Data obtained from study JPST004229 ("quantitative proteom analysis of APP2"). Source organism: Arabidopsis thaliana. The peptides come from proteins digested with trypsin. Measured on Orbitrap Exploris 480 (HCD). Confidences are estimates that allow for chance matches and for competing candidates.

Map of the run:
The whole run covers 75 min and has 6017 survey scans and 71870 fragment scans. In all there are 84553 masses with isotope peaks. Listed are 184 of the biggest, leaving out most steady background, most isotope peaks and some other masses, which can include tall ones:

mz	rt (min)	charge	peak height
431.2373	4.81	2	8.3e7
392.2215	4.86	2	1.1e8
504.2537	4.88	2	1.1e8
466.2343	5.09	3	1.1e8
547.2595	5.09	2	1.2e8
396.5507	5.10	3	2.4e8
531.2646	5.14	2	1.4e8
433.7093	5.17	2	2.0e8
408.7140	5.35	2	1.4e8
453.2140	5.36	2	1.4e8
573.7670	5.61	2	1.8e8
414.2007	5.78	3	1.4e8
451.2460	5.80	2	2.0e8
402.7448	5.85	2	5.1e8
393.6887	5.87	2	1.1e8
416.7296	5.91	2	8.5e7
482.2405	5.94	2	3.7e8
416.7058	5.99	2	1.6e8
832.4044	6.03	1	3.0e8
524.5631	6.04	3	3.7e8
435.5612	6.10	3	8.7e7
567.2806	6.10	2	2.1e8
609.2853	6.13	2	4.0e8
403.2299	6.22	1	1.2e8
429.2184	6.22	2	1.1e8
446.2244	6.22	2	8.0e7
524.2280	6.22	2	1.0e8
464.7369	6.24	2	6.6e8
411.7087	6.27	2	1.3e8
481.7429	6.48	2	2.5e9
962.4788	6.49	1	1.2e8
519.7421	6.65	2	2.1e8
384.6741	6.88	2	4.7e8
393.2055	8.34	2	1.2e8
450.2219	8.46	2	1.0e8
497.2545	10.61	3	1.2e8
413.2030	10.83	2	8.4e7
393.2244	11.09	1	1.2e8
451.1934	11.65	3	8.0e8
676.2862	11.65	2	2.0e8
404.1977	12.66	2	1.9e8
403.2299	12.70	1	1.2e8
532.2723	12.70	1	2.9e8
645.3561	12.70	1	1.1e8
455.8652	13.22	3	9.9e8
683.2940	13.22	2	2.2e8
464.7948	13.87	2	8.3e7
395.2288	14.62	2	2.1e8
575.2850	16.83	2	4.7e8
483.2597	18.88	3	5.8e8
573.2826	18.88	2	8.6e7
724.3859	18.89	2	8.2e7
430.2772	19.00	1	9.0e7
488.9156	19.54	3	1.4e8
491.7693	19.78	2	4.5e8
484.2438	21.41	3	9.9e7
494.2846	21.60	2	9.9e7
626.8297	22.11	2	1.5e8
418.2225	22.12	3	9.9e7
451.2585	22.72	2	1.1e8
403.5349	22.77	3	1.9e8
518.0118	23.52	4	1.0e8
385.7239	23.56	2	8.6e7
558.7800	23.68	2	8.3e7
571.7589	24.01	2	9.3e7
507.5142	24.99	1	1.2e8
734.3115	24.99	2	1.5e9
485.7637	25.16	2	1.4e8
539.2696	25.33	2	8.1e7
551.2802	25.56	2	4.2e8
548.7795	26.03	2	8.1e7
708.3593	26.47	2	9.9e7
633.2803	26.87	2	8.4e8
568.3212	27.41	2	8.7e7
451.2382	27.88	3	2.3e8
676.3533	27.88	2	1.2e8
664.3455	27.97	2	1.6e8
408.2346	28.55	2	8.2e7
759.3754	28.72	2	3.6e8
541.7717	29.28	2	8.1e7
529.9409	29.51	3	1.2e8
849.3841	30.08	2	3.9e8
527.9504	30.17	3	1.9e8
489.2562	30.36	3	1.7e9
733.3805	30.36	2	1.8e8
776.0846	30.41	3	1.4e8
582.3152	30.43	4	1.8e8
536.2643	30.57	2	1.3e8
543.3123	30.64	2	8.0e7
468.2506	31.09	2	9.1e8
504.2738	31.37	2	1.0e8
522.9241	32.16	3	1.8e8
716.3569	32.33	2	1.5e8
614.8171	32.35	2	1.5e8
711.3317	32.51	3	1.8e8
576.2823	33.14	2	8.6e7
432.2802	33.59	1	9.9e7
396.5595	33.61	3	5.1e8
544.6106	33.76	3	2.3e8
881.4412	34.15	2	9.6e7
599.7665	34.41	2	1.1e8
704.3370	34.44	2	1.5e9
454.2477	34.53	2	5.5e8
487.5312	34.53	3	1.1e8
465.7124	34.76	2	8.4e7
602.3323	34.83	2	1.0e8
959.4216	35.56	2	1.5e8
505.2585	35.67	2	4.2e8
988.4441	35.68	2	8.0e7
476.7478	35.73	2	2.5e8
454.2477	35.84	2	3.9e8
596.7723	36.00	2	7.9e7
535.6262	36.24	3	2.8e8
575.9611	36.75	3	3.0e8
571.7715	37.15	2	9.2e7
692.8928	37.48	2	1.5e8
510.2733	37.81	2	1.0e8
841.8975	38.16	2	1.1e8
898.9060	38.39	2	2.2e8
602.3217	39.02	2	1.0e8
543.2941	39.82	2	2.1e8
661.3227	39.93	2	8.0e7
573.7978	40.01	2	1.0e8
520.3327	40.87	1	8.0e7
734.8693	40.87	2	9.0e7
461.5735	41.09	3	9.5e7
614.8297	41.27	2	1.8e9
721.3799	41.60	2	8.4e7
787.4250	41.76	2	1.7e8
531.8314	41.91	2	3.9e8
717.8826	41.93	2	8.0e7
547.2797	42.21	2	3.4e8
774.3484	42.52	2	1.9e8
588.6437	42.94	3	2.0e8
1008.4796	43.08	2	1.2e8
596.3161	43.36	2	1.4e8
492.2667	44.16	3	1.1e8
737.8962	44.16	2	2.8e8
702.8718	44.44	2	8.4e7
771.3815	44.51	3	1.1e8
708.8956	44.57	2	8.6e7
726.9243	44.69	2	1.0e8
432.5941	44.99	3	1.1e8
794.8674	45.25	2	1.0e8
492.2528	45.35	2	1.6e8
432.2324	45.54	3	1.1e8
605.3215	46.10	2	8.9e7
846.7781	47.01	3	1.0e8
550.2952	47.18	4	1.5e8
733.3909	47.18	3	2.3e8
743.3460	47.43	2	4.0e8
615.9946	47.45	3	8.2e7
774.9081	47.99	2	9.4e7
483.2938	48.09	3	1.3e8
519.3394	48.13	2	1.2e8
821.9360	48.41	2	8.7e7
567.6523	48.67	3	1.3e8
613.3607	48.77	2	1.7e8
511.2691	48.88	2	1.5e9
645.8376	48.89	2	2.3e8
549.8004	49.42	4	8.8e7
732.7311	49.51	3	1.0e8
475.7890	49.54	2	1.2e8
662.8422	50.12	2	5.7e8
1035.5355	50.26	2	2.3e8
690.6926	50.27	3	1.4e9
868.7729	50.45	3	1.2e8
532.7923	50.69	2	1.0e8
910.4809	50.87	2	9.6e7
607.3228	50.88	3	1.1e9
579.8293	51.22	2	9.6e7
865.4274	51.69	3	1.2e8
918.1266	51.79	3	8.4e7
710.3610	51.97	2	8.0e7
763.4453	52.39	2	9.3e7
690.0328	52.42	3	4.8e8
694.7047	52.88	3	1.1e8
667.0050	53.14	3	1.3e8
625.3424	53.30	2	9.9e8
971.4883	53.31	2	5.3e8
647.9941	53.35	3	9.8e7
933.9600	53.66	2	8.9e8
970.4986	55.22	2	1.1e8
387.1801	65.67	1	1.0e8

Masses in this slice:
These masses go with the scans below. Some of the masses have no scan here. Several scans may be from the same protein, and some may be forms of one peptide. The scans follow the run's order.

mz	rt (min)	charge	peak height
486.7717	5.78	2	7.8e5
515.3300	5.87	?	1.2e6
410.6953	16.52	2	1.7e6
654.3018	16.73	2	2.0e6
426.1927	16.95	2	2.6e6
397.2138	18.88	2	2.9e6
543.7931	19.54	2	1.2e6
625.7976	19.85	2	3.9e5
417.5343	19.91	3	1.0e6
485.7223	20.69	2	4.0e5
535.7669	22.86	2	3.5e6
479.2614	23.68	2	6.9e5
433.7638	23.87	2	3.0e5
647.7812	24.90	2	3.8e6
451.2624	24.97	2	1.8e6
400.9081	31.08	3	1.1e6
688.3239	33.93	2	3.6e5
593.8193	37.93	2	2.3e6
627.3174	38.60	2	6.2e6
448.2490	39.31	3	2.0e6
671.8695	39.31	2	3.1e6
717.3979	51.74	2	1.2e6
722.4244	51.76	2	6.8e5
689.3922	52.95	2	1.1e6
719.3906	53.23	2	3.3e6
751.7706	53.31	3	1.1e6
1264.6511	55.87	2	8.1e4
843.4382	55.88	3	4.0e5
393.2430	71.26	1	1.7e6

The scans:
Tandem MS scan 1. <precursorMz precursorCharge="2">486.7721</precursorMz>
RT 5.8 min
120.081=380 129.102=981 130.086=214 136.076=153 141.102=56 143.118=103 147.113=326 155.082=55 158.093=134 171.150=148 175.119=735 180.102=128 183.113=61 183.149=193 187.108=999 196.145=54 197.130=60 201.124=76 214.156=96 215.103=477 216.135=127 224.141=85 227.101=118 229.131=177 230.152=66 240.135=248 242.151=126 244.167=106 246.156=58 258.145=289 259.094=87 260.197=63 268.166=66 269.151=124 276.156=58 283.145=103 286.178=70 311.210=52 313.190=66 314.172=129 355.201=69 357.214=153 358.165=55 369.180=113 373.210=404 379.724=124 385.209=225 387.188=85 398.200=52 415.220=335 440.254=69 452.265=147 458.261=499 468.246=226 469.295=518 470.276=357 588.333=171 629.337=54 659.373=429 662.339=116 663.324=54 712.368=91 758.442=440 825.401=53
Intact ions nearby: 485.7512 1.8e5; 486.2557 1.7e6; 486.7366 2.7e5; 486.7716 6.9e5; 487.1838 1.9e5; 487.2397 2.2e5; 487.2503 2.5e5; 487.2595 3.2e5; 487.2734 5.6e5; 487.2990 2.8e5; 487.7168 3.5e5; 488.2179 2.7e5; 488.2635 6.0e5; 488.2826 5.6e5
Match: DVVASKPEK
Posterior probability: 0.99
Close rivals: none found
Source protein: ABC transporter C family member 14 (ABCC14, Q9LZJ5)
Marked peaks: y1-H2O = 129.102, y1-NH3 = 130.086, y1 = 147.113, a2 = 187.108, b2 = 215.103, y4-H2O 2+ = 242.151, y2-H2O = 258.145, y2 = 276.156, a3 = 286.178, internal-SKP = 313.190, b3 = 314.172, y3-H2O = 355.201, a4 = 357.214, y3 = 373.210, y7 2+ = 379.724, b4 = 385.209, y5 = 588.333, y6 = 659.373, y7 = 758.442

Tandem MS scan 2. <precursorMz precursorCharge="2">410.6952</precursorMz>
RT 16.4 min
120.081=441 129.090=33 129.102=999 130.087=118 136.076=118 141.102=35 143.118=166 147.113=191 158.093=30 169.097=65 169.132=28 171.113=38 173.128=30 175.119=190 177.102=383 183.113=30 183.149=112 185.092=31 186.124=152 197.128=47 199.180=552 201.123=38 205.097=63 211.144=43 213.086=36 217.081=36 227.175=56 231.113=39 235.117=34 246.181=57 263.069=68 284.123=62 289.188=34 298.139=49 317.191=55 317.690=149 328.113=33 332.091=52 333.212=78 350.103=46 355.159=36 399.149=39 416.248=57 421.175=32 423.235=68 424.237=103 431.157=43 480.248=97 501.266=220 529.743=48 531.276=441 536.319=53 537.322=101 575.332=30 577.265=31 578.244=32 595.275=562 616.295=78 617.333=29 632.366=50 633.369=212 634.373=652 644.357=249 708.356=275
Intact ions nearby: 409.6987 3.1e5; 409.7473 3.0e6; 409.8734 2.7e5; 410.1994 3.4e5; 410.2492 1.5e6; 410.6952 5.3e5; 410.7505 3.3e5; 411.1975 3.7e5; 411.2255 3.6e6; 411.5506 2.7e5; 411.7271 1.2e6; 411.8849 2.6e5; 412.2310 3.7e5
Match: GFDPDAAK
Posterior probability: 0.95
Close rivals: none found
Source protein: Protein SUPPRESSOR OF QUENCHING 1, chloroplastic (SOQ1, Q8VZ10)
Marked peaks: Imm-F = 120.081, y1-H2O = 129.102, y1-NH3 = 130.087, y1 = 147.113, a2 = 177.102, y2-NH3 = 201.123, b2 = 205.097, y3 = 289.188, y5 = 501.266, y6 = 616.295

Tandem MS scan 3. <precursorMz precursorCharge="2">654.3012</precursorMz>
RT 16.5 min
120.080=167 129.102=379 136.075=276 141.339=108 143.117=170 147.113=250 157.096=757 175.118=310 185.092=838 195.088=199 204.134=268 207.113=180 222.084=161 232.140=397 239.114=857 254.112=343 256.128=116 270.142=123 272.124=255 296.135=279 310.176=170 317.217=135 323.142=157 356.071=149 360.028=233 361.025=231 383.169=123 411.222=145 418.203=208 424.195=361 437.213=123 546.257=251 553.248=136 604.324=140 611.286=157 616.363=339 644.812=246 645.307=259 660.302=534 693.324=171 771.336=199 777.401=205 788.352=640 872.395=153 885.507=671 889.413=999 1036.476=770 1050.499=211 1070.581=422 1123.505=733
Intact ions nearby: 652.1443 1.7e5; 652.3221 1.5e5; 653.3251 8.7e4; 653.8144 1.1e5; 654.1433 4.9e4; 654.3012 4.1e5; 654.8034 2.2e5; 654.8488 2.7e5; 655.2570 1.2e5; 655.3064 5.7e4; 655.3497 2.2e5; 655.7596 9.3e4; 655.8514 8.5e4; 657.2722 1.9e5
Match: SPSFTQNQGEGR
Posterior probability: 0.99
Close rivals: none found
Source protein: Protein SUPPRESSOR OF QUENCHING 1, chloroplastic (SOQ1, Q8VZ10)
Marked peaks: Imm-F = 120.080, a2 = 157.096, y1 = 175.118, b2 = 185.092, y2 = 232.140, b3-H2O = 254.112, b3 = 272.124, y4 = 418.203, y5 = 546.257, y10-H2O 2+ = 553.248, y6 = 660.302, y7-NH3 = 771.336, y7 = 788.352, b8-H2O = 872.395, y8 = 889.413, y9 = 1036.476, y10 = 1123.505

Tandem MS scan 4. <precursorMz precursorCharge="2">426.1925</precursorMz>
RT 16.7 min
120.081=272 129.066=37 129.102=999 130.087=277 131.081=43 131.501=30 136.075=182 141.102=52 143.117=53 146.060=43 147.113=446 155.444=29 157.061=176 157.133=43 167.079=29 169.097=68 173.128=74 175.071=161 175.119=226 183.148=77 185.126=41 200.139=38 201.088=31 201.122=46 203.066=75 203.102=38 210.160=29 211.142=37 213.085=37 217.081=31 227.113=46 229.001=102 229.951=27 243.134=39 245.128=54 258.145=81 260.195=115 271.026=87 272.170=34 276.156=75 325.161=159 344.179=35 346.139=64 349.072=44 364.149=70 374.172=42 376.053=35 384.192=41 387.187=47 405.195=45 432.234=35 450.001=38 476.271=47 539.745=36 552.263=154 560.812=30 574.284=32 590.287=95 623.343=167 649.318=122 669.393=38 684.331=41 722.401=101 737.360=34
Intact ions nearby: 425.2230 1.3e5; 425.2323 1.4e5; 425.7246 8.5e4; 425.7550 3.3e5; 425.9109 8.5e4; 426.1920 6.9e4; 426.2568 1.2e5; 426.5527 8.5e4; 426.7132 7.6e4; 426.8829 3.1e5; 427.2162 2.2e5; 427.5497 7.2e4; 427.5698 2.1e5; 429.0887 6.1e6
Match: SDPFEEK
Posterior probability: 0.99
Close rivals: none found
Source protein: Phospho-2-dehydro-3-deoxyheptonate aldolase 2, chloroplastic (DHS2, Q00218)
Marked peaks: Imm-F = 120.081, y1-H2O = 129.102, y1-NH3 = 130.087, y1 = 147.113, a2 = 175.071, b2 = 203.066, y2-H2O = 258.145, y2 = 276.156, y5 2+ = 325.161, internal-PFE = 374.172, y3-H2O = 387.187, y3 = 405.195, y4 = 552.263, y5 = 649.318

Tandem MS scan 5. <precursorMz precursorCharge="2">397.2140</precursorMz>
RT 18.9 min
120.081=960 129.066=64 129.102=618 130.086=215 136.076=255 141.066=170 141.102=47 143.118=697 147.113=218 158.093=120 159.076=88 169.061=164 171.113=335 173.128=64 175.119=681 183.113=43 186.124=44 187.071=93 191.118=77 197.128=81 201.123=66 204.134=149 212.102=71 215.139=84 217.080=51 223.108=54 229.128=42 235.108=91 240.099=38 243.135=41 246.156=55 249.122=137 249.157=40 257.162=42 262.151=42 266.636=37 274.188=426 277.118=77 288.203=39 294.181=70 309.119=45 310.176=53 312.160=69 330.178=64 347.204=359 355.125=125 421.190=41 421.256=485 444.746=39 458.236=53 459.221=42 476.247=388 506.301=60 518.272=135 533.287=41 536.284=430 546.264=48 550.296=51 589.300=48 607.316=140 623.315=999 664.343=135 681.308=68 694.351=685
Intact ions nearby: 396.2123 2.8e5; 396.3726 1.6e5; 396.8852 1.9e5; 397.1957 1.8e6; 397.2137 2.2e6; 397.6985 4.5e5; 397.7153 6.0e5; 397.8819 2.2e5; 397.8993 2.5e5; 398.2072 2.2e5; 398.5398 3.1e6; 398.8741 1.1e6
Match: VAFETAR
Posterior probability: 0.99
Close rivals: none found
Source protein: 3-isopropylmalate dehydrogenase 1, chloroplastic (IMDH1, Q9FMT1) (or a close relative)
Marked peaks: Imm-F = 120.081, a2 = 143.118, y1-NH3 = 158.093, b2 = 171.113, y1 = 175.119, y2-NH3 = 229.128, y2 = 246.156, internal-FE-CO = 249.122, internal-FE = 277.118, y5 2+ = 312.160, y3-NH3 = 330.178, y3 = 347.204, y4-H2O = 458.236, y4-NH3 = 459.221, y4 = 476.247, y5 = 623.315, y6 = 694.351

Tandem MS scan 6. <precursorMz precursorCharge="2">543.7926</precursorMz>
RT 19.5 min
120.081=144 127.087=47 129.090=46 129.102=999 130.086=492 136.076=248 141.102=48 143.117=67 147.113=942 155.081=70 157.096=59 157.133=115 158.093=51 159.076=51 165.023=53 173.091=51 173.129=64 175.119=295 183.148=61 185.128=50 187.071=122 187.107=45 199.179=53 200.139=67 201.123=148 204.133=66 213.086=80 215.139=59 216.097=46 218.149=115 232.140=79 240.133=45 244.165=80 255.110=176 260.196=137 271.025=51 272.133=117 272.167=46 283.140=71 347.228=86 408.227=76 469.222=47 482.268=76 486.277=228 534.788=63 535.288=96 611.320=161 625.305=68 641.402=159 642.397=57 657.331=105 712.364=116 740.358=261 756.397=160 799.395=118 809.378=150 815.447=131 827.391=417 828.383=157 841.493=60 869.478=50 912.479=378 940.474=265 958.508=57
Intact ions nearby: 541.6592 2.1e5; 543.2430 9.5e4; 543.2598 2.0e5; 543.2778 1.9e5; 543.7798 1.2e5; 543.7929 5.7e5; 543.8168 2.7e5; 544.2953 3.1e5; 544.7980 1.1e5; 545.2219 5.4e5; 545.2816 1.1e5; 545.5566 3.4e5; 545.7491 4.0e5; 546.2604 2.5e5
Match: DRPIEESLK
Posterior probability: 0.99
Close rivals: none found
Source protein: Glutamine--tRNA ligase, cytoplasmic (OVA9, Q8W4F3)
Marked peaks: y1-H2O = 129.102, y1-NH3 = 130.086, y1 = 147.113, internal-SL-CO = 173.129, internal-SL = 201.123, b2-NH3 = 255.110, y2 = 260.196, b2 = 272.133, y3 = 347.228, y7 2+ = 408.227, b4 = 482.268, y8 2+ = 486.277, p-H2O 2+ = 534.788, p-NH3 2+ = 535.288, b5 = 611.320, a6 = 712.364, b6 = 740.358, a7 = 799.395, b7-H2O = 809.378, y7 = 815.447, b7 = 827.391, a8 = 912.479, b8 = 940.474

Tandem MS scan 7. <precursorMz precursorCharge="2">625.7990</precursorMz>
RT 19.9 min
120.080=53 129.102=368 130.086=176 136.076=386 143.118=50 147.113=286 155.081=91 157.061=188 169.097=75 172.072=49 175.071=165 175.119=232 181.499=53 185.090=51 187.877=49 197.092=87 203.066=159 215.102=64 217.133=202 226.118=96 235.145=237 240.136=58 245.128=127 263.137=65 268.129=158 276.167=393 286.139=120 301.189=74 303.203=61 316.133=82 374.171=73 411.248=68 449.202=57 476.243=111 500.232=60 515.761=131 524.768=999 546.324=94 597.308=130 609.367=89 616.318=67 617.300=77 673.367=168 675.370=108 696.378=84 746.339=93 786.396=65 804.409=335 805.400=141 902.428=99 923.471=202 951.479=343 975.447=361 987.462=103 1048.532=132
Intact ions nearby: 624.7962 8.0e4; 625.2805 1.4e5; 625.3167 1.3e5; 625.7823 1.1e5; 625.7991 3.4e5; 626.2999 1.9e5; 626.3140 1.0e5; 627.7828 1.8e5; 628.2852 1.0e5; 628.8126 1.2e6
Relative to scan 4, this peptide measures about 399.21 Da heavier. The peaks in common include scan 4's b2 and y1. Moved by the same mass, divided by the ion's charge: that scan's y2 to 675.370 (y6 here), y3 to 804.409 (y7 here), y4 to 951.479 (y8 here), y5 to 1048.532 (y9 here), y5 2+ to 524.768 (y9 2+ here).
Match: SDPFEEKDGVK
Posterior probability: 0.99
Close rivals: none found
Source protein: Phospho-2-dehydro-3-deoxyheptonate aldolase 2, chloroplastic (DHS2, Q00218)
Marked peaks: Imm-F = 120.080, y1-H2O = 129.102, y1-NH3 = 130.086, y1 = 147.113, a2 = 175.071, b2 = 203.066, y3 = 303.203, internal-PFE = 374.171, y8 2+ = 476.243, y9-H2O 2+ = 515.761, y9 2+ = 524.768, y5 = 546.324, y6 = 675.370, internal-PFEEKD = 746.339, y7-H2O = 786.396, y7 = 804.409, y8 = 951.479, y9 = 1048.532

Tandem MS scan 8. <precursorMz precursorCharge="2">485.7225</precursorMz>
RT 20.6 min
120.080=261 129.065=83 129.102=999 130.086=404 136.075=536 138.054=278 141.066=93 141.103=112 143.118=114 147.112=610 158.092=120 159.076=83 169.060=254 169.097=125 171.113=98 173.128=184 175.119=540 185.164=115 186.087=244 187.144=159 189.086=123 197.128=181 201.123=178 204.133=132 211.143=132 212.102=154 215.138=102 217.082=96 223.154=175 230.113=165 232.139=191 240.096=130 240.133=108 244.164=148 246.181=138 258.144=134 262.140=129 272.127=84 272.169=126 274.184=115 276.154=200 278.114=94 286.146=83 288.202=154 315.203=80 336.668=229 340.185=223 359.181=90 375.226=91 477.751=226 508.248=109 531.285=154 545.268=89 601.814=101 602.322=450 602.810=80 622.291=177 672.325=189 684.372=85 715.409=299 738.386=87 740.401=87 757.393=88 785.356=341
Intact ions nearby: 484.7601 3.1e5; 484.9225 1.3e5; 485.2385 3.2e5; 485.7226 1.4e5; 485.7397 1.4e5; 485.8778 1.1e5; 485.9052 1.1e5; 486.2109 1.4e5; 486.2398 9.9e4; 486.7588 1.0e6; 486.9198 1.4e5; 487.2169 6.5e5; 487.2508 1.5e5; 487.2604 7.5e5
Match: GQYNFEGR
Posterior probability: 0.98
Close rivals: none found
Source protein: Beta-galactosidase 9 (BGAL9, Q9SCV3)
Marked peaks: Imm-F = 120.080, Imm-Y = 136.075, a2 = 158.092, b2-NH3 = 169.060, y1 = 175.119, b2 = 186.087, y2 = 232.139, y4 = 508.248, y5 = 622.291, y6 = 785.356

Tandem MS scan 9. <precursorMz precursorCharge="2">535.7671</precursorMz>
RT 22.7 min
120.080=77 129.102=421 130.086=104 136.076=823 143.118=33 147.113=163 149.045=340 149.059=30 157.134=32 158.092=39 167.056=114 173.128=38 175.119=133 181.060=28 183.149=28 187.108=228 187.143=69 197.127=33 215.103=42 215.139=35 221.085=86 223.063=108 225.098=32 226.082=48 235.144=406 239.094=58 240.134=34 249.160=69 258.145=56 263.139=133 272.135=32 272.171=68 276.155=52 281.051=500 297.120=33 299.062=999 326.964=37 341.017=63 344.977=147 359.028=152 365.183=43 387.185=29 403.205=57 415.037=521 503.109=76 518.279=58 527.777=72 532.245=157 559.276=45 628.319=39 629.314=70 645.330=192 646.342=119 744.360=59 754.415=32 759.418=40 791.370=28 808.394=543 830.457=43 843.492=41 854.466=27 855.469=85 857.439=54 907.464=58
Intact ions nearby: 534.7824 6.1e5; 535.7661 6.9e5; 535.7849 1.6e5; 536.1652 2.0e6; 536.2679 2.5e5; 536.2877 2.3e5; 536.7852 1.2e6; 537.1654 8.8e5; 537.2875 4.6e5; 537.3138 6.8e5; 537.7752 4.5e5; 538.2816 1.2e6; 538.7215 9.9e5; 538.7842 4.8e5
Match: YVYIENNR
Posterior probability: 0.99
Close rivals: none found
Source protein: Leucine-rich repeat (LRR) family protein (At1g33590, A0A1P8AWX3)
Marked peaks: Imm-Y = 136.076, y1-NH3 = 158.092, y1 = 175.119, a2 = 235.144, b2 = 263.139, y2-NH3 = 272.135, y3 = 403.205, y4 = 532.245, y5 = 645.330, y6-NH3 = 791.370, y6 = 808.394, y7 = 907.464

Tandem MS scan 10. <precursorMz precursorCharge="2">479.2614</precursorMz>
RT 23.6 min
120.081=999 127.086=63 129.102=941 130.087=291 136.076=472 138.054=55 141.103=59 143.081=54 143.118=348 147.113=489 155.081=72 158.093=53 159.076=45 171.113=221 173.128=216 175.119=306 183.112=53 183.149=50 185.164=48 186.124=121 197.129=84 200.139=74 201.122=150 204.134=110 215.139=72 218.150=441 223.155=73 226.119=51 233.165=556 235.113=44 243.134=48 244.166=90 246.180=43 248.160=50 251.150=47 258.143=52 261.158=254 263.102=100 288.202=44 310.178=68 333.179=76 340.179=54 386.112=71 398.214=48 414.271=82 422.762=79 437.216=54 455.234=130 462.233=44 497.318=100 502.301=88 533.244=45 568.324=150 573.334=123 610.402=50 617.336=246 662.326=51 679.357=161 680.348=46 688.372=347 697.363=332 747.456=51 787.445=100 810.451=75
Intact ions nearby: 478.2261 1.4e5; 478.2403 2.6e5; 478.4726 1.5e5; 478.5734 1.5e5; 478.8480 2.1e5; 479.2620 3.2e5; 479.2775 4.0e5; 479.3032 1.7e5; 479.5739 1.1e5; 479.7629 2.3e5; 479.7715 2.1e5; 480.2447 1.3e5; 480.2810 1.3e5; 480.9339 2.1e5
Match: FLELGHNK
Posterior probability: 0.99
Close rivals: none found
Source protein: Leucine-rich repeat (LRR) family protein (At1g33590, A0A1P8AWX3)
Marked peaks: Imm-F = 120.081, y1-H2O = 129.102, y1-NH3 = 130.087, y1 = 147.113, a2 = 233.165, b2 = 261.158, b6-H2O 2+ = 340.179, y3 = 398.214, internal-ELGH = 437.216, y4 = 455.234, y5 = 568.324, b6-H2O = 679.357, b6 = 697.363, y7 = 810.451

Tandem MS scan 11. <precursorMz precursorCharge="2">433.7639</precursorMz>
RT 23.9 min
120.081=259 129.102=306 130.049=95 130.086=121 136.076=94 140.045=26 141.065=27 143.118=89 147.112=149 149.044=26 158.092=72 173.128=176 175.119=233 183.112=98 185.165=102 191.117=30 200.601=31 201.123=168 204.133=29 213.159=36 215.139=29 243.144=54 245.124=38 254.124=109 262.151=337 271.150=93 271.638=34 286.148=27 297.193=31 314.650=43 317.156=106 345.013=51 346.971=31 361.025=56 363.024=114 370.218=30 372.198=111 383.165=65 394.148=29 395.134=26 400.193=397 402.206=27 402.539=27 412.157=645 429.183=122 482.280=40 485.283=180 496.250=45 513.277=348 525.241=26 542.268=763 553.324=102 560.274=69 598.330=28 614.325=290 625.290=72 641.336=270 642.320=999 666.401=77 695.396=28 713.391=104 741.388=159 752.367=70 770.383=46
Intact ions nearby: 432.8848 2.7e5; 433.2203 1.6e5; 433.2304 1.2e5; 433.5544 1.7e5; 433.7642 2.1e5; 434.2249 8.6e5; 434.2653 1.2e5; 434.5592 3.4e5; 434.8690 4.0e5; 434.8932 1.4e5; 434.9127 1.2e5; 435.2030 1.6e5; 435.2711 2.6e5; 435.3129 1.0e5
Match: SLLAVAHR
Posterior probability: 0.90
Close rivals: none found
Source protein: Importin subunit beta-1 (KPNB1, Q9FJD4)
Marked peaks: y1-NH3 = 158.092, a2 = 173.128, y1 = 175.119, b2-H2O = 183.112, b2 = 201.123, y4 = 482.280, y5 = 553.324, y6 = 666.401

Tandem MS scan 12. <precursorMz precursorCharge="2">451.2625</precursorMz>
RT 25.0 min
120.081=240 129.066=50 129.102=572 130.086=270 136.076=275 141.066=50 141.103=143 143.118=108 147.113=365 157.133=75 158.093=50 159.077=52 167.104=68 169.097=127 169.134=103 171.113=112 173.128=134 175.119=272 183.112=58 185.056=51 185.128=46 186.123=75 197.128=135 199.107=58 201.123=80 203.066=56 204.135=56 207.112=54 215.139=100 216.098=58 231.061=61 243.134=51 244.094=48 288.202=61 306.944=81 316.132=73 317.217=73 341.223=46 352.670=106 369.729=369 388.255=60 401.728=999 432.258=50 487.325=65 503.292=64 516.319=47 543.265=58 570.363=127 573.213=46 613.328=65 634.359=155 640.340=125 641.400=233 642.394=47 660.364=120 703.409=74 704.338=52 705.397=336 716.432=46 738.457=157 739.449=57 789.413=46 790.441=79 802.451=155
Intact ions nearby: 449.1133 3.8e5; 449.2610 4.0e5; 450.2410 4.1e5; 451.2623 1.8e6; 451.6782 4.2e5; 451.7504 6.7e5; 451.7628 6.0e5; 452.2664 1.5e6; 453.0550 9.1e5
Match: VPAM[+15.9949]VAGLK
Posterior probability: 0.99
Close rivals: none found
Source protein: Leucine-rich repeat (LRR) family protein (At1g33590, A0A1P8AWX3)
Marked peaks: y1-H2O = 129.102, y1-NH3 = 130.086, y1 = 147.113, a2 = 169.134, b2 = 197.128, internal-PAM[+15.9949] = 316.132, y3 = 317.217, y8-CH4SO 2+ = 369.729, y4 = 388.255, y8 2+ = 401.728, y5 = 487.325, y6-CH4SO = 570.363, y6 = 634.359, y7-CH4SO = 641.400, y7 = 705.397, y8 = 802.451

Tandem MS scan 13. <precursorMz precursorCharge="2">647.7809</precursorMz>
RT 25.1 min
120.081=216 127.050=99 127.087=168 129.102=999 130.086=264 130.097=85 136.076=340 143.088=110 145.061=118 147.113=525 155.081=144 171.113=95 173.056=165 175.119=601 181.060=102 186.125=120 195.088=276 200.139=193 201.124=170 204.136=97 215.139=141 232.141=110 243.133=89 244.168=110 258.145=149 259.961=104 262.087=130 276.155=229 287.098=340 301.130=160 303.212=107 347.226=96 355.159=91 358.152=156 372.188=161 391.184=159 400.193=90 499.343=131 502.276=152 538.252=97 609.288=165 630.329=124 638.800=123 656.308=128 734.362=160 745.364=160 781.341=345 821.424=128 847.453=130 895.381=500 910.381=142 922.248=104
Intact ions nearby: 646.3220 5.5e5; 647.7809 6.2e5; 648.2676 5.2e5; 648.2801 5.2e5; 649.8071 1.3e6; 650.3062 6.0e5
Match: GDNINGDAFDEK
Posterior probability: 0.99
Close rivals: none found
Source protein: Phospho-2-dehydro-3-deoxyheptonate aldolase 2, chloroplastic (DHS2, Q00218)
Marked peaks: Imm-F = 120.081, y1-H2O = 129.102, y1-NH3 = 130.086, a2 = 145.061, y1 = 147.113, b2 = 173.056, y2-H2O = 258.145, y2 = 276.155, b3 = 287.098, y3 = 391.184, y4 = 538.252, y5 = 609.288, y7 = 781.341, y8 = 895.381

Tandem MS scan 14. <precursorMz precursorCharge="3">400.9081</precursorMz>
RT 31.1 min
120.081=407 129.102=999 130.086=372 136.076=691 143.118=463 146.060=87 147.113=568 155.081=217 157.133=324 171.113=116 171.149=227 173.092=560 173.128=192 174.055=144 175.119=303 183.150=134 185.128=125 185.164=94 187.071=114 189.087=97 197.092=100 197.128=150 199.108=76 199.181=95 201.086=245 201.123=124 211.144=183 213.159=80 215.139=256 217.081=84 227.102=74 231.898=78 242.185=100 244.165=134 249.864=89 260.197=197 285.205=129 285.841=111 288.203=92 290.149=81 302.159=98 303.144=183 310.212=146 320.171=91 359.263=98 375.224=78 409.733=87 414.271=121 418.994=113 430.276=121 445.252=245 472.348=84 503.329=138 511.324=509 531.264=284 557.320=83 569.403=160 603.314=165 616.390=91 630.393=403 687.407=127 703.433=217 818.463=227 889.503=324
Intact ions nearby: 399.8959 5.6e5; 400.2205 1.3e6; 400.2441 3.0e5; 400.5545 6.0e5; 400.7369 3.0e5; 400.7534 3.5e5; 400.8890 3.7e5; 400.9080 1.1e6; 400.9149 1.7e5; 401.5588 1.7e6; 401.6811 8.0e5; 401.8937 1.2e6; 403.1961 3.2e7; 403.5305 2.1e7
Match: YRPNTPLVLK
Posterior probability: 0.99
Close rivals: none found
Source protein: ABC transporter C family member 14 (ABCC14, Q9LZJ5) (or a close relative)
Marked peaks: y1-H2O = 129.102, y1-NH3 = 130.086, Imm-Y = 136.076, y1 = 147.113, y2-H2O = 242.185, y2 = 260.197, y5 2+ = 285.205, b2-H2O = 302.159, b2-NH3 = 303.144, internal-PLV = 310.212, b2 = 320.171, y3 = 359.263, y4 = 472.348, b4 = 531.264, y5 = 569.403
Further peaks fit a co-eluting peptide: AEIADSIKLDK, 3+, precursor 401.56. Ions: b2 = 201.086, y3 = 375.224, y6 = 703.433, y7 = 818.463, y8 = 889.503

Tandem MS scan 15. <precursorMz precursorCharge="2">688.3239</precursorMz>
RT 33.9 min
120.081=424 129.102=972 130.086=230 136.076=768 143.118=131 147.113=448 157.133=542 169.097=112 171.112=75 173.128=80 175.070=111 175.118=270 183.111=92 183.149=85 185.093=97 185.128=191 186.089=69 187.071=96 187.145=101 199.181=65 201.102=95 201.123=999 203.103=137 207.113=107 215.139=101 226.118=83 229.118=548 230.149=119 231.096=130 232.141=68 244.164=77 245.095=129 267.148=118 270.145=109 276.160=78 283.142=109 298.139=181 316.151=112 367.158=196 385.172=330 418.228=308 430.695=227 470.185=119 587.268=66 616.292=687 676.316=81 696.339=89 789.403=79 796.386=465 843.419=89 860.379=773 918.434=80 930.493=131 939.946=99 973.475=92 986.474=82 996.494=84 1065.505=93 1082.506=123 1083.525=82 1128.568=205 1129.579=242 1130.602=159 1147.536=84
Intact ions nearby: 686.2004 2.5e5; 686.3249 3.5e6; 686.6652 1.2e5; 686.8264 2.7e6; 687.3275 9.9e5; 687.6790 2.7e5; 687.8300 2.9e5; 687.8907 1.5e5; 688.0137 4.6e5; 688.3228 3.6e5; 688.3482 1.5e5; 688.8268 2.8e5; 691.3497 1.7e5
Match: DLSSLPM[+15.9949]PNEEK
Posterior probability: 0.99
Close rivals: none found
Source protein: SOUL heme-binding family protein (HBP5, F4K452)
Marked peaks: y1-H2O = 129.102, y1-NH3 = 130.086, y1 = 147.113, a2 = 201.123, b2 = 229.118, y2 = 276.160, b3-H2O = 298.139, b3 = 316.151, b4-H2O = 385.172, y7 2+ = 430.695, y5 = 616.292, y7-CH4SO = 796.386, y7 = 860.379, y8 = 973.475, y10 = 1147.536

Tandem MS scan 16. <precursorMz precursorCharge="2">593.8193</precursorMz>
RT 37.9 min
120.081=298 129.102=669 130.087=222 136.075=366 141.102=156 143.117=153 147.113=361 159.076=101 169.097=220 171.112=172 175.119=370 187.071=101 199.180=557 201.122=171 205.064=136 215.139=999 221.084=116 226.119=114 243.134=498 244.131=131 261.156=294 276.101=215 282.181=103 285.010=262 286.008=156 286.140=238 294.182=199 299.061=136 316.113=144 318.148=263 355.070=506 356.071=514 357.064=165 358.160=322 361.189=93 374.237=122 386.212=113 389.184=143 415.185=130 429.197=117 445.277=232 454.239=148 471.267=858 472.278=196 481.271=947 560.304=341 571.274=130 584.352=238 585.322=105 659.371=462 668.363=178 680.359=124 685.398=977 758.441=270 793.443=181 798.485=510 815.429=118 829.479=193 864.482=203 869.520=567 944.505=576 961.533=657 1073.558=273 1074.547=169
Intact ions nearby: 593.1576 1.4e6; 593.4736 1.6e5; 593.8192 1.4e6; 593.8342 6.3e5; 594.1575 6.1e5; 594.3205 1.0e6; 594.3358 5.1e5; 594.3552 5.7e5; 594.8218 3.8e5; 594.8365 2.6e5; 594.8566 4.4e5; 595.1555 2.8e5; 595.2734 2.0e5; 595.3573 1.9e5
Match: IEDAVVDALNK
Posterior probability: 0.99
Close rivals: none found
Source protein: 3-isopropylmalate dehydrogenase 1, chloroplastic (IMDH1, Q9FMT1) (or a close relative)
Marked peaks: y1-H2O = 129.102, y1-NH3 = 130.087, y1 = 147.113, a2 = 215.139, b2 = 243.134, y2-NH3 = 244.131, y2 = 261.156, internal-DAV = 286.140, internal-EDA = 316.113, b3 = 358.160, y3 = 374.237, internal-EDAV = 415.185, b4 = 429.197, y4 = 445.277, y5 = 560.304, y6 = 659.371, y7 = 758.441, y8 = 829.479, y9 = 944.505
Further peaks fit a co-eluting peptide: LGM[+15.9949]ALTIPQAR, 2+, precursor 593.83. Ions: b2 = 171.112, y1 = 175.119, b3 = 318.148, b4 = 389.184, y4 = 471.267, y5 = 584.352, y6 = 685.398, y7 = 798.485, y8 = 869.520

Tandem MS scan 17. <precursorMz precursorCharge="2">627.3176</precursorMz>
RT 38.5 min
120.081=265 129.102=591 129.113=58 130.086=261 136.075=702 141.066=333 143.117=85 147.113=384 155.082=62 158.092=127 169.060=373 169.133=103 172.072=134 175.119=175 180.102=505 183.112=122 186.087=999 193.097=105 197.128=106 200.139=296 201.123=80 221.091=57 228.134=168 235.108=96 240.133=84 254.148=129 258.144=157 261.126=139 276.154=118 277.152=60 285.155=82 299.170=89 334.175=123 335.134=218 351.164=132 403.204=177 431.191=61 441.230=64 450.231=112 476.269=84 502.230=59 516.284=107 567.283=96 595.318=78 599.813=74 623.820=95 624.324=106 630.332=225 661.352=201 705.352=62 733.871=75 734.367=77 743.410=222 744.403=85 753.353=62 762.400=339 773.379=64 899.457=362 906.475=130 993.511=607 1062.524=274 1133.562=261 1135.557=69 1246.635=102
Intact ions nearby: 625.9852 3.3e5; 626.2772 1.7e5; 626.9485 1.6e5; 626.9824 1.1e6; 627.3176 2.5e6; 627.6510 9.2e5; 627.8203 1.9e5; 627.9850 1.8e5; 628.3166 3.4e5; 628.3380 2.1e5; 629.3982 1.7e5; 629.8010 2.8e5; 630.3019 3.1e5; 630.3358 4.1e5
Match: LM[+15.9949]SYLNLGGNR
Posterior probability: 0.99
Close rivals: none found
Source protein: Leucine-rich repeat (LRR) family protein (At1g33590, A0A1P8AWX3)
Marked peaks: Imm-R = 129.113, Imm-Y = 136.075, y1-NH3 = 158.092, y1 = 175.119, b2-CH4SO = 197.128, internal-LGG = 228.134, b2 = 261.126, internal-NLG = 285.155, y4 = 403.204, y5 = 516.284, p-CH4SO 2+ = 595.318, y6 = 630.332, y7 = 743.410, y8 = 906.475, y9 = 993.511
Further peaks fit a co-eluting peptide: ANLNGYLAYHTGQSLEK, 3+, precursor 626.98. Ions: y1 = 147.113, b2 = 186.087, y2 = 276.154, b3 = 299.170, y4 = 476.269, y6 = 661.352, y7 = 762.400, y8 = 899.457, y9 = 1062.524, y10 = 1133.562, y11 = 1246.635

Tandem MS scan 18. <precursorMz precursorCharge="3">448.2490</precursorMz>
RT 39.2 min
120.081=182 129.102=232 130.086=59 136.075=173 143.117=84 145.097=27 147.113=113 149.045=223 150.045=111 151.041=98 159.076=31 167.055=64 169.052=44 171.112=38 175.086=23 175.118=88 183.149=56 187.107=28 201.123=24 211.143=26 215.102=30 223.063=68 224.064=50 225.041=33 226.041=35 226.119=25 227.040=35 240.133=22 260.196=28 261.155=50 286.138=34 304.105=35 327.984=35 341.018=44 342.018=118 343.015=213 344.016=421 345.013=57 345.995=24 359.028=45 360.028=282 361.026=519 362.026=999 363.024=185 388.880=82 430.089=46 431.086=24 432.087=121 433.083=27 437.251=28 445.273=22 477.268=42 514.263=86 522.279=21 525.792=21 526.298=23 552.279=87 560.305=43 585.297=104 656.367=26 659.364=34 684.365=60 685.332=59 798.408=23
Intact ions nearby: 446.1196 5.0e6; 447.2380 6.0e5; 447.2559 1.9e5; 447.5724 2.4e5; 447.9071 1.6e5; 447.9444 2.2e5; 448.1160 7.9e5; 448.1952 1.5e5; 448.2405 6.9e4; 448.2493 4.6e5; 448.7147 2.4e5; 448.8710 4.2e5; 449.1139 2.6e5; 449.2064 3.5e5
Against scan 16, the neutral mass is about 156.10 Da heavier. Recurring here: that scan's y1, y2, y4, y5 and y6. Moved by the same mass: scan 16's b3 to 514.263 (b4 here), b4 to 585.297 (b5 here).
Match: RIEDAVVDALNK
Posterior probability: 0.90
Close rivals: none found
Source protein: 3-isopropylmalate dehydrogenase 1, chloroplastic (IMDH1, Q9FMT1)
Marked peaks: y1-H2O = 129.102, y1-NH3 = 130.086, y1 = 147.113, y2 = 261.155, y4 = 445.273, b4 = 514.263, y5 = 560.305, b5 = 585.297, a6 = 656.367, y6 = 659.364, b6 = 684.365

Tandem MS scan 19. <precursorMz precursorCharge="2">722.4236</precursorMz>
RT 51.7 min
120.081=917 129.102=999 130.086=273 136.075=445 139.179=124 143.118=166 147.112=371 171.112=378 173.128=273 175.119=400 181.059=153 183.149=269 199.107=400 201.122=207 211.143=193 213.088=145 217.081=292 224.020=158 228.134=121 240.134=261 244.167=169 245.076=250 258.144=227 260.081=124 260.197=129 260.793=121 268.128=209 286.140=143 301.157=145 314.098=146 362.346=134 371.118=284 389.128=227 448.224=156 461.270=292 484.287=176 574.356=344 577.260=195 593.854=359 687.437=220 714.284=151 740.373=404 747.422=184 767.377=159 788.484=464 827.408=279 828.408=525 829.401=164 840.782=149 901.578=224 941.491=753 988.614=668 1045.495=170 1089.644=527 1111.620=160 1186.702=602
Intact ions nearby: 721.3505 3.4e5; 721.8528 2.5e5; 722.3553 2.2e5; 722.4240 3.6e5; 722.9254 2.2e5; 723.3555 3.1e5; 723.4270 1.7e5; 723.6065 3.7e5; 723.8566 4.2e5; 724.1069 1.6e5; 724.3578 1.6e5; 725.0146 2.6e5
Match: GSIPTSITLLSNLK
Posterior probability: 0.99
Close rivals: none found
Source protein: Receptor-like protein 51 (RLP51, Q9SN38)
Marked peaks: y1-H2O = 129.102, y1-NH3 = 130.086, y1 = 147.112, b3-H2O = 240.134, b3 = 258.144, y2 = 260.197, internal-PTS-H2O = 268.128, internal-PTS = 286.140, y4 = 461.270, y5 = 574.356, y11 2+ = 593.854, y6 = 687.437, y7 = 788.484, y8 = 901.578, y9 = 988.614, y10 = 1089.644, y11 = 1186.702

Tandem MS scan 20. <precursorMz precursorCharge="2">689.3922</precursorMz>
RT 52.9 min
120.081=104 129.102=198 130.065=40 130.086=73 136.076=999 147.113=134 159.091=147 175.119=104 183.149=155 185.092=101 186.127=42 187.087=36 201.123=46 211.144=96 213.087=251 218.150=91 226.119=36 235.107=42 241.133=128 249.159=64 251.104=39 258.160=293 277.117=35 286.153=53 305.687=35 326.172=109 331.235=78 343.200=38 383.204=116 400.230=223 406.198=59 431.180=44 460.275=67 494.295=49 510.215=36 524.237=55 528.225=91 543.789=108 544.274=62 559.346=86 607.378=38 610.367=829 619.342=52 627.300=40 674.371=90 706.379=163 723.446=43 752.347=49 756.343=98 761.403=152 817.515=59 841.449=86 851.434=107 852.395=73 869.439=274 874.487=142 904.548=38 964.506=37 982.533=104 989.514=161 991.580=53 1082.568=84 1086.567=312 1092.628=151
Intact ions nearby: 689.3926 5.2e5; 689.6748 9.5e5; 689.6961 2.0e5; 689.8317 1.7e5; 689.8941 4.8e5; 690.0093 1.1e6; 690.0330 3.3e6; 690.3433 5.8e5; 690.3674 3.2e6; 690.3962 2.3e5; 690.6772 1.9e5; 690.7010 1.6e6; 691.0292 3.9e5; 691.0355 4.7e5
Match: WVTSSPIIFSLK
Posterior probability: 0.99
Close rivals: none found
Source protein: Leucine-rich repeat (LRR) family protein (At1g33590, A0A1P8AWX3)
Marked peaks: Imm-F = 120.081, y1-H2O = 129.102, y1-NH3 = 130.086, y1 = 147.113, Imm-W = 159.091, a2 = 258.160, b2 = 286.153, y4 = 494.295, y5 = 607.378, y7 = 817.515, y8 = 904.548, y9 = 991.580, y10 = 1092.628
Further peaks fit a co-eluting peptide: KFETLSYLPDLSDVELAK, 3+, precursor 690.03. Ions: y2 = 218.150, y3 = 331.235, y4 = 460.275, y5 = 559.346, b5 = 619.342, y6 = 674.371, b6 = 706.379, y7 = 761.403, b7 = 869.439, y8 = 874.487, y9 = 989.514, y10 = 1086.567

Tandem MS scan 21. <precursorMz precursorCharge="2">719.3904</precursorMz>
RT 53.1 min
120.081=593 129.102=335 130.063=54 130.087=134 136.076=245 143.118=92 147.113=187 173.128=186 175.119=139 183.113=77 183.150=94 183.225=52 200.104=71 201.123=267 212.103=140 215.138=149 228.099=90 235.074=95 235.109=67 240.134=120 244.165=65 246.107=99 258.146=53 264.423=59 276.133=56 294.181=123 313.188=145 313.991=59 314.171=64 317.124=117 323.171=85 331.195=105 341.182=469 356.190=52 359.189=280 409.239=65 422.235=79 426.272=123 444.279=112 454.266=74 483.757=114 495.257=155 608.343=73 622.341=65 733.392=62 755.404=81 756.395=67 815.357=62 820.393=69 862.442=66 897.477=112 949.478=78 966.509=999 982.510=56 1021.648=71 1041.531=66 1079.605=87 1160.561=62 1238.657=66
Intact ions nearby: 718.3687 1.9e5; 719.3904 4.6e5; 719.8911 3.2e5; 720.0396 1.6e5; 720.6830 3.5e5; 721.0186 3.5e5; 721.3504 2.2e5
Match: LSGTIPNFLSNFK
Posterior probability: 0.99
Close rivals: none found
Source protein: Leucine-rich repeat (LRR) family protein (At1g33590, A0A1P8AWX3)
Marked peaks: Imm-F = 120.081, y1-H2O = 129.102, y1-NH3 = 130.087, y1 = 147.113, a2 = 173.128, b2-H2O = 183.113, b2 = 201.123, internal-PN = 212.103, internal-TI = 215.138, internal-SGT-H2O = 228.099, b3-H2O = 240.134, internal-SGT = 246.107, b3 = 258.146, y2 = 294.181, b4-H2O = 341.182, b4 = 359.189, b5-H2O = 454.266, y8 2+ = 483.757, y4 = 495.257, y5 = 608.343, y6 = 755.404, y8-NH3 = 949.478, y8 = 966.509, y9 = 1079.605

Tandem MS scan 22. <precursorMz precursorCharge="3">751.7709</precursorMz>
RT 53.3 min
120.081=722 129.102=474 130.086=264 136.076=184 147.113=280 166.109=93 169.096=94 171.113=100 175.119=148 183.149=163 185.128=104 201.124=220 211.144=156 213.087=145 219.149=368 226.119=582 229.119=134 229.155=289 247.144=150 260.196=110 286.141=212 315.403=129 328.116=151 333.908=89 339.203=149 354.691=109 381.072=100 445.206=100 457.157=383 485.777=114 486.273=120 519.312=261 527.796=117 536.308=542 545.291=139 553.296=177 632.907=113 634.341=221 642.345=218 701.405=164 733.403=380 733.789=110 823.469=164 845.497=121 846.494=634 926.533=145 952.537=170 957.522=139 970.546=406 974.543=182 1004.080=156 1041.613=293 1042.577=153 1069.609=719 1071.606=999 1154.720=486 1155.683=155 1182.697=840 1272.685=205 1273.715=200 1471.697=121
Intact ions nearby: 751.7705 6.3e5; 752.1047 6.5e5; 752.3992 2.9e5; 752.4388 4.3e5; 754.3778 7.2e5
Match: VFANLRPATVLPQLVDASTLK
Posterior probability: 0.99
Close rivals: none found
Source protein: 3-isopropylmalate dehydrogenase 1, chloroplastic (IMDH1, Q9FMT1) (or a close relative)
Marked peaks: Imm-F = 120.081, y1-H2O = 129.102, y1-NH3 = 130.086, y1 = 147.113, internal-PA = 169.096, internal-LP-CO = 183.149, internal-TV = 201.124, internal-LP = 211.144, a2 = 219.149, internal-PQ = 226.119, b2 = 247.144, y2 = 260.196, internal-VDA = 286.141, internal-LPQ = 339.203, b9 2+ = 485.777, y5 = 519.312, y10-NH3 2+ = 527.796, y10 2+ = 536.308, internal-PQLVD = 553.296, y6 = 634.341, b6 = 701.405, y7 = 733.403, y8 = 846.494, b9-H2O = 952.537, y9-NH3 = 957.522, b9 = 970.546, y9 = 974.543, y19 2+ = 1004.080, a10 = 1041.613, b10 = 1069.609, y10 = 1071.606, b11 = 1182.697

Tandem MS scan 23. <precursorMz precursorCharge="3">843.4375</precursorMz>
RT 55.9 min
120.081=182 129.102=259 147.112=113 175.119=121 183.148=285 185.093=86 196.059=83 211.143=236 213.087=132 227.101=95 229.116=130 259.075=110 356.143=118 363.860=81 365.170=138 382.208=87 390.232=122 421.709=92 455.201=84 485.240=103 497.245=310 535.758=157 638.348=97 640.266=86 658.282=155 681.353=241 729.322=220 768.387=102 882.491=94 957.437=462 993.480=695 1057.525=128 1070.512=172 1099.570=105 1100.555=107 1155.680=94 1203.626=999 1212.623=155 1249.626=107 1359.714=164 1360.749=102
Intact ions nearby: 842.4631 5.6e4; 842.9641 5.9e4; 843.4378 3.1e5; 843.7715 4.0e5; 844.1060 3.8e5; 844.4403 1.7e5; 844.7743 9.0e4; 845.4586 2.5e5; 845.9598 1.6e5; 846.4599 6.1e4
Match: EM[+15.9949]PVGGAALDLVGVPLPEETFTAAK
Posterior probability: 0.90
Close rivals: none found
Source protein: 3-isopropylmalate dehydrogenase 1, chloroplastic (IMDH1, Q9FMT1)
Marked peaks: Imm-F = 120.081, y1-H2O = 129.102, y1 = 147.112, internal-PL-CO = 183.148, internal-PL = 211.143, b2-CH4SO = 213.087, internal-PE = 227.101, internal-LD = 229.116, b2-H2O = 259.075, internal-PEE = 356.143, internal-PVGGA = 382.208, y4 = 390.232, y9 2+ = 497.245, y6 = 638.348, b7-H2O = 640.266, b7 = 658.282, b8 = 729.322, b10 = 957.437, y9 = 993.480, b11 = 1070.512, y11 = 1203.626, y13 = 1359.714

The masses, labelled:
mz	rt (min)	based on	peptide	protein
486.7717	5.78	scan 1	DVVASKPEK	ABCC14
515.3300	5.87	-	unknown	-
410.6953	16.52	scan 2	GFDPDAAK	SOQ1
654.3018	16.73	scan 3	SPSFTQNQGEGR	SOQ1
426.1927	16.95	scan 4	SDPFEEK	DHS2
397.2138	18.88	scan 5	VAFETAR	IMDH1 (or a close relative)
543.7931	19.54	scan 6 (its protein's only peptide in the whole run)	DRPIEESLK	OVA9 (rests on one peptide)
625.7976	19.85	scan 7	SDPFEEKDGVK	DHS2
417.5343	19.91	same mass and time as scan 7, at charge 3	SDPFEEKDGVK	DHS2
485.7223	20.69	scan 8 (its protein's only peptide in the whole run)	GQYNFEGR	BGAL9 (rests on one peptide)
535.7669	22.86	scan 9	YVYIENNR	Leucine-rich repeat (LRR) family protein (A0A1P8AWX3)
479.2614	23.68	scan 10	FLELGHNK	Leucine-rich repeat (LRR) family protein (A0A1P8AWX3)
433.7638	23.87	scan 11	SLLAVAHR	KPNB1
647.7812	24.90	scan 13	GDNINGDAFDEK	DHS2
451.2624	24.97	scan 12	VPAM[+15.9949]VAGLK	Leucine-rich repeat (LRR) family protein (A0A1P8AWX3)
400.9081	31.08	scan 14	YRPNTPLVLK	ABCC14 (or a close relative)
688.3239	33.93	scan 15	DLSSLPM[+15.9949]PNEEK	HBP5
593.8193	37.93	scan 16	IEDAVVDALNK	IMDH1 (or a close relative)
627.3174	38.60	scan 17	LM[+15.9949]SYLNLGGNR	Leucine-rich repeat (LRR) family protein (A0A1P8AWX3)
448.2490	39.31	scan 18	RIEDAVVDALNK	IMDH1
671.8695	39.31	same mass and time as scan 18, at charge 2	RIEDAVVDALNK	IMDH1
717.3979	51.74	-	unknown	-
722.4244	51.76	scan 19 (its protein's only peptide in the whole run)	GSIPTSITLLSNLK	RLP51 (rests on one peptide)
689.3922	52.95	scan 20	WVTSSPIIFSLK	Leucine-rich repeat (LRR) family protein (A0A1P8AWX3)
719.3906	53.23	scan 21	LSGTIPNFLSNFK	Leucine-rich repeat (LRR) family protein (A0A1P8AWX3)
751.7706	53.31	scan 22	VFANLRPATVLPQLVDASTLK	IMDH1 (or a close relative)
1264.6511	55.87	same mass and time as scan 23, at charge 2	EM[+15.9949]PVGGAALDLVGVPLPEETFTAAK	IMDH1
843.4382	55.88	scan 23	EM[+15.9949]PVGGAALDLVGVPLPEETFTAAK	IMDH1
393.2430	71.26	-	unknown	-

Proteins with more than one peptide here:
- Scans 1 and 14: 2 peptides of ABC transporter C family member 14 (ABCC14, Q9LZJ5). These scans cover residues 1306-1315 and 1414-1422 of its 1539 residues. 1 of the peptides could also come from a close relative.
- Scans 2 and 3: 2 peptides of Protein SUPPRESSOR OF QUENCHING 1, chloroplastic (SOQ1, Q8VZ10). These scans cover residues 135-142 and 365-376 of its 1055 residues.
- Scans 4, 7 and 13: 3 peptides of Phospho-2-dehydro-3-deoxyheptonate aldolase 2, chloroplastic (DHS2, Q00218). These scans cover residues 165-175 and 181-192 of its 507 residues.
- Scans 5, 16, 18, 22 and 23: 5 peptides of 3-isopropylmalate dehydrogenase 1, chloroplastic (IMDH1, Q9FMT1). These scans cover residues 84-108, 145-165, 219-225 and 362-373 of its 409 residues. 3 of the peptides could also come from a close relative.
- Scans 9, 10, 12, 17, 20 and 21: 6 peptides of Leucine-rich repeat (LRR) family protein (At1g33590, A0A1P8AWX3). These scans cover residues 167-174, 236-246, 288-308, 374-385 and 467-475 of its 514 residues.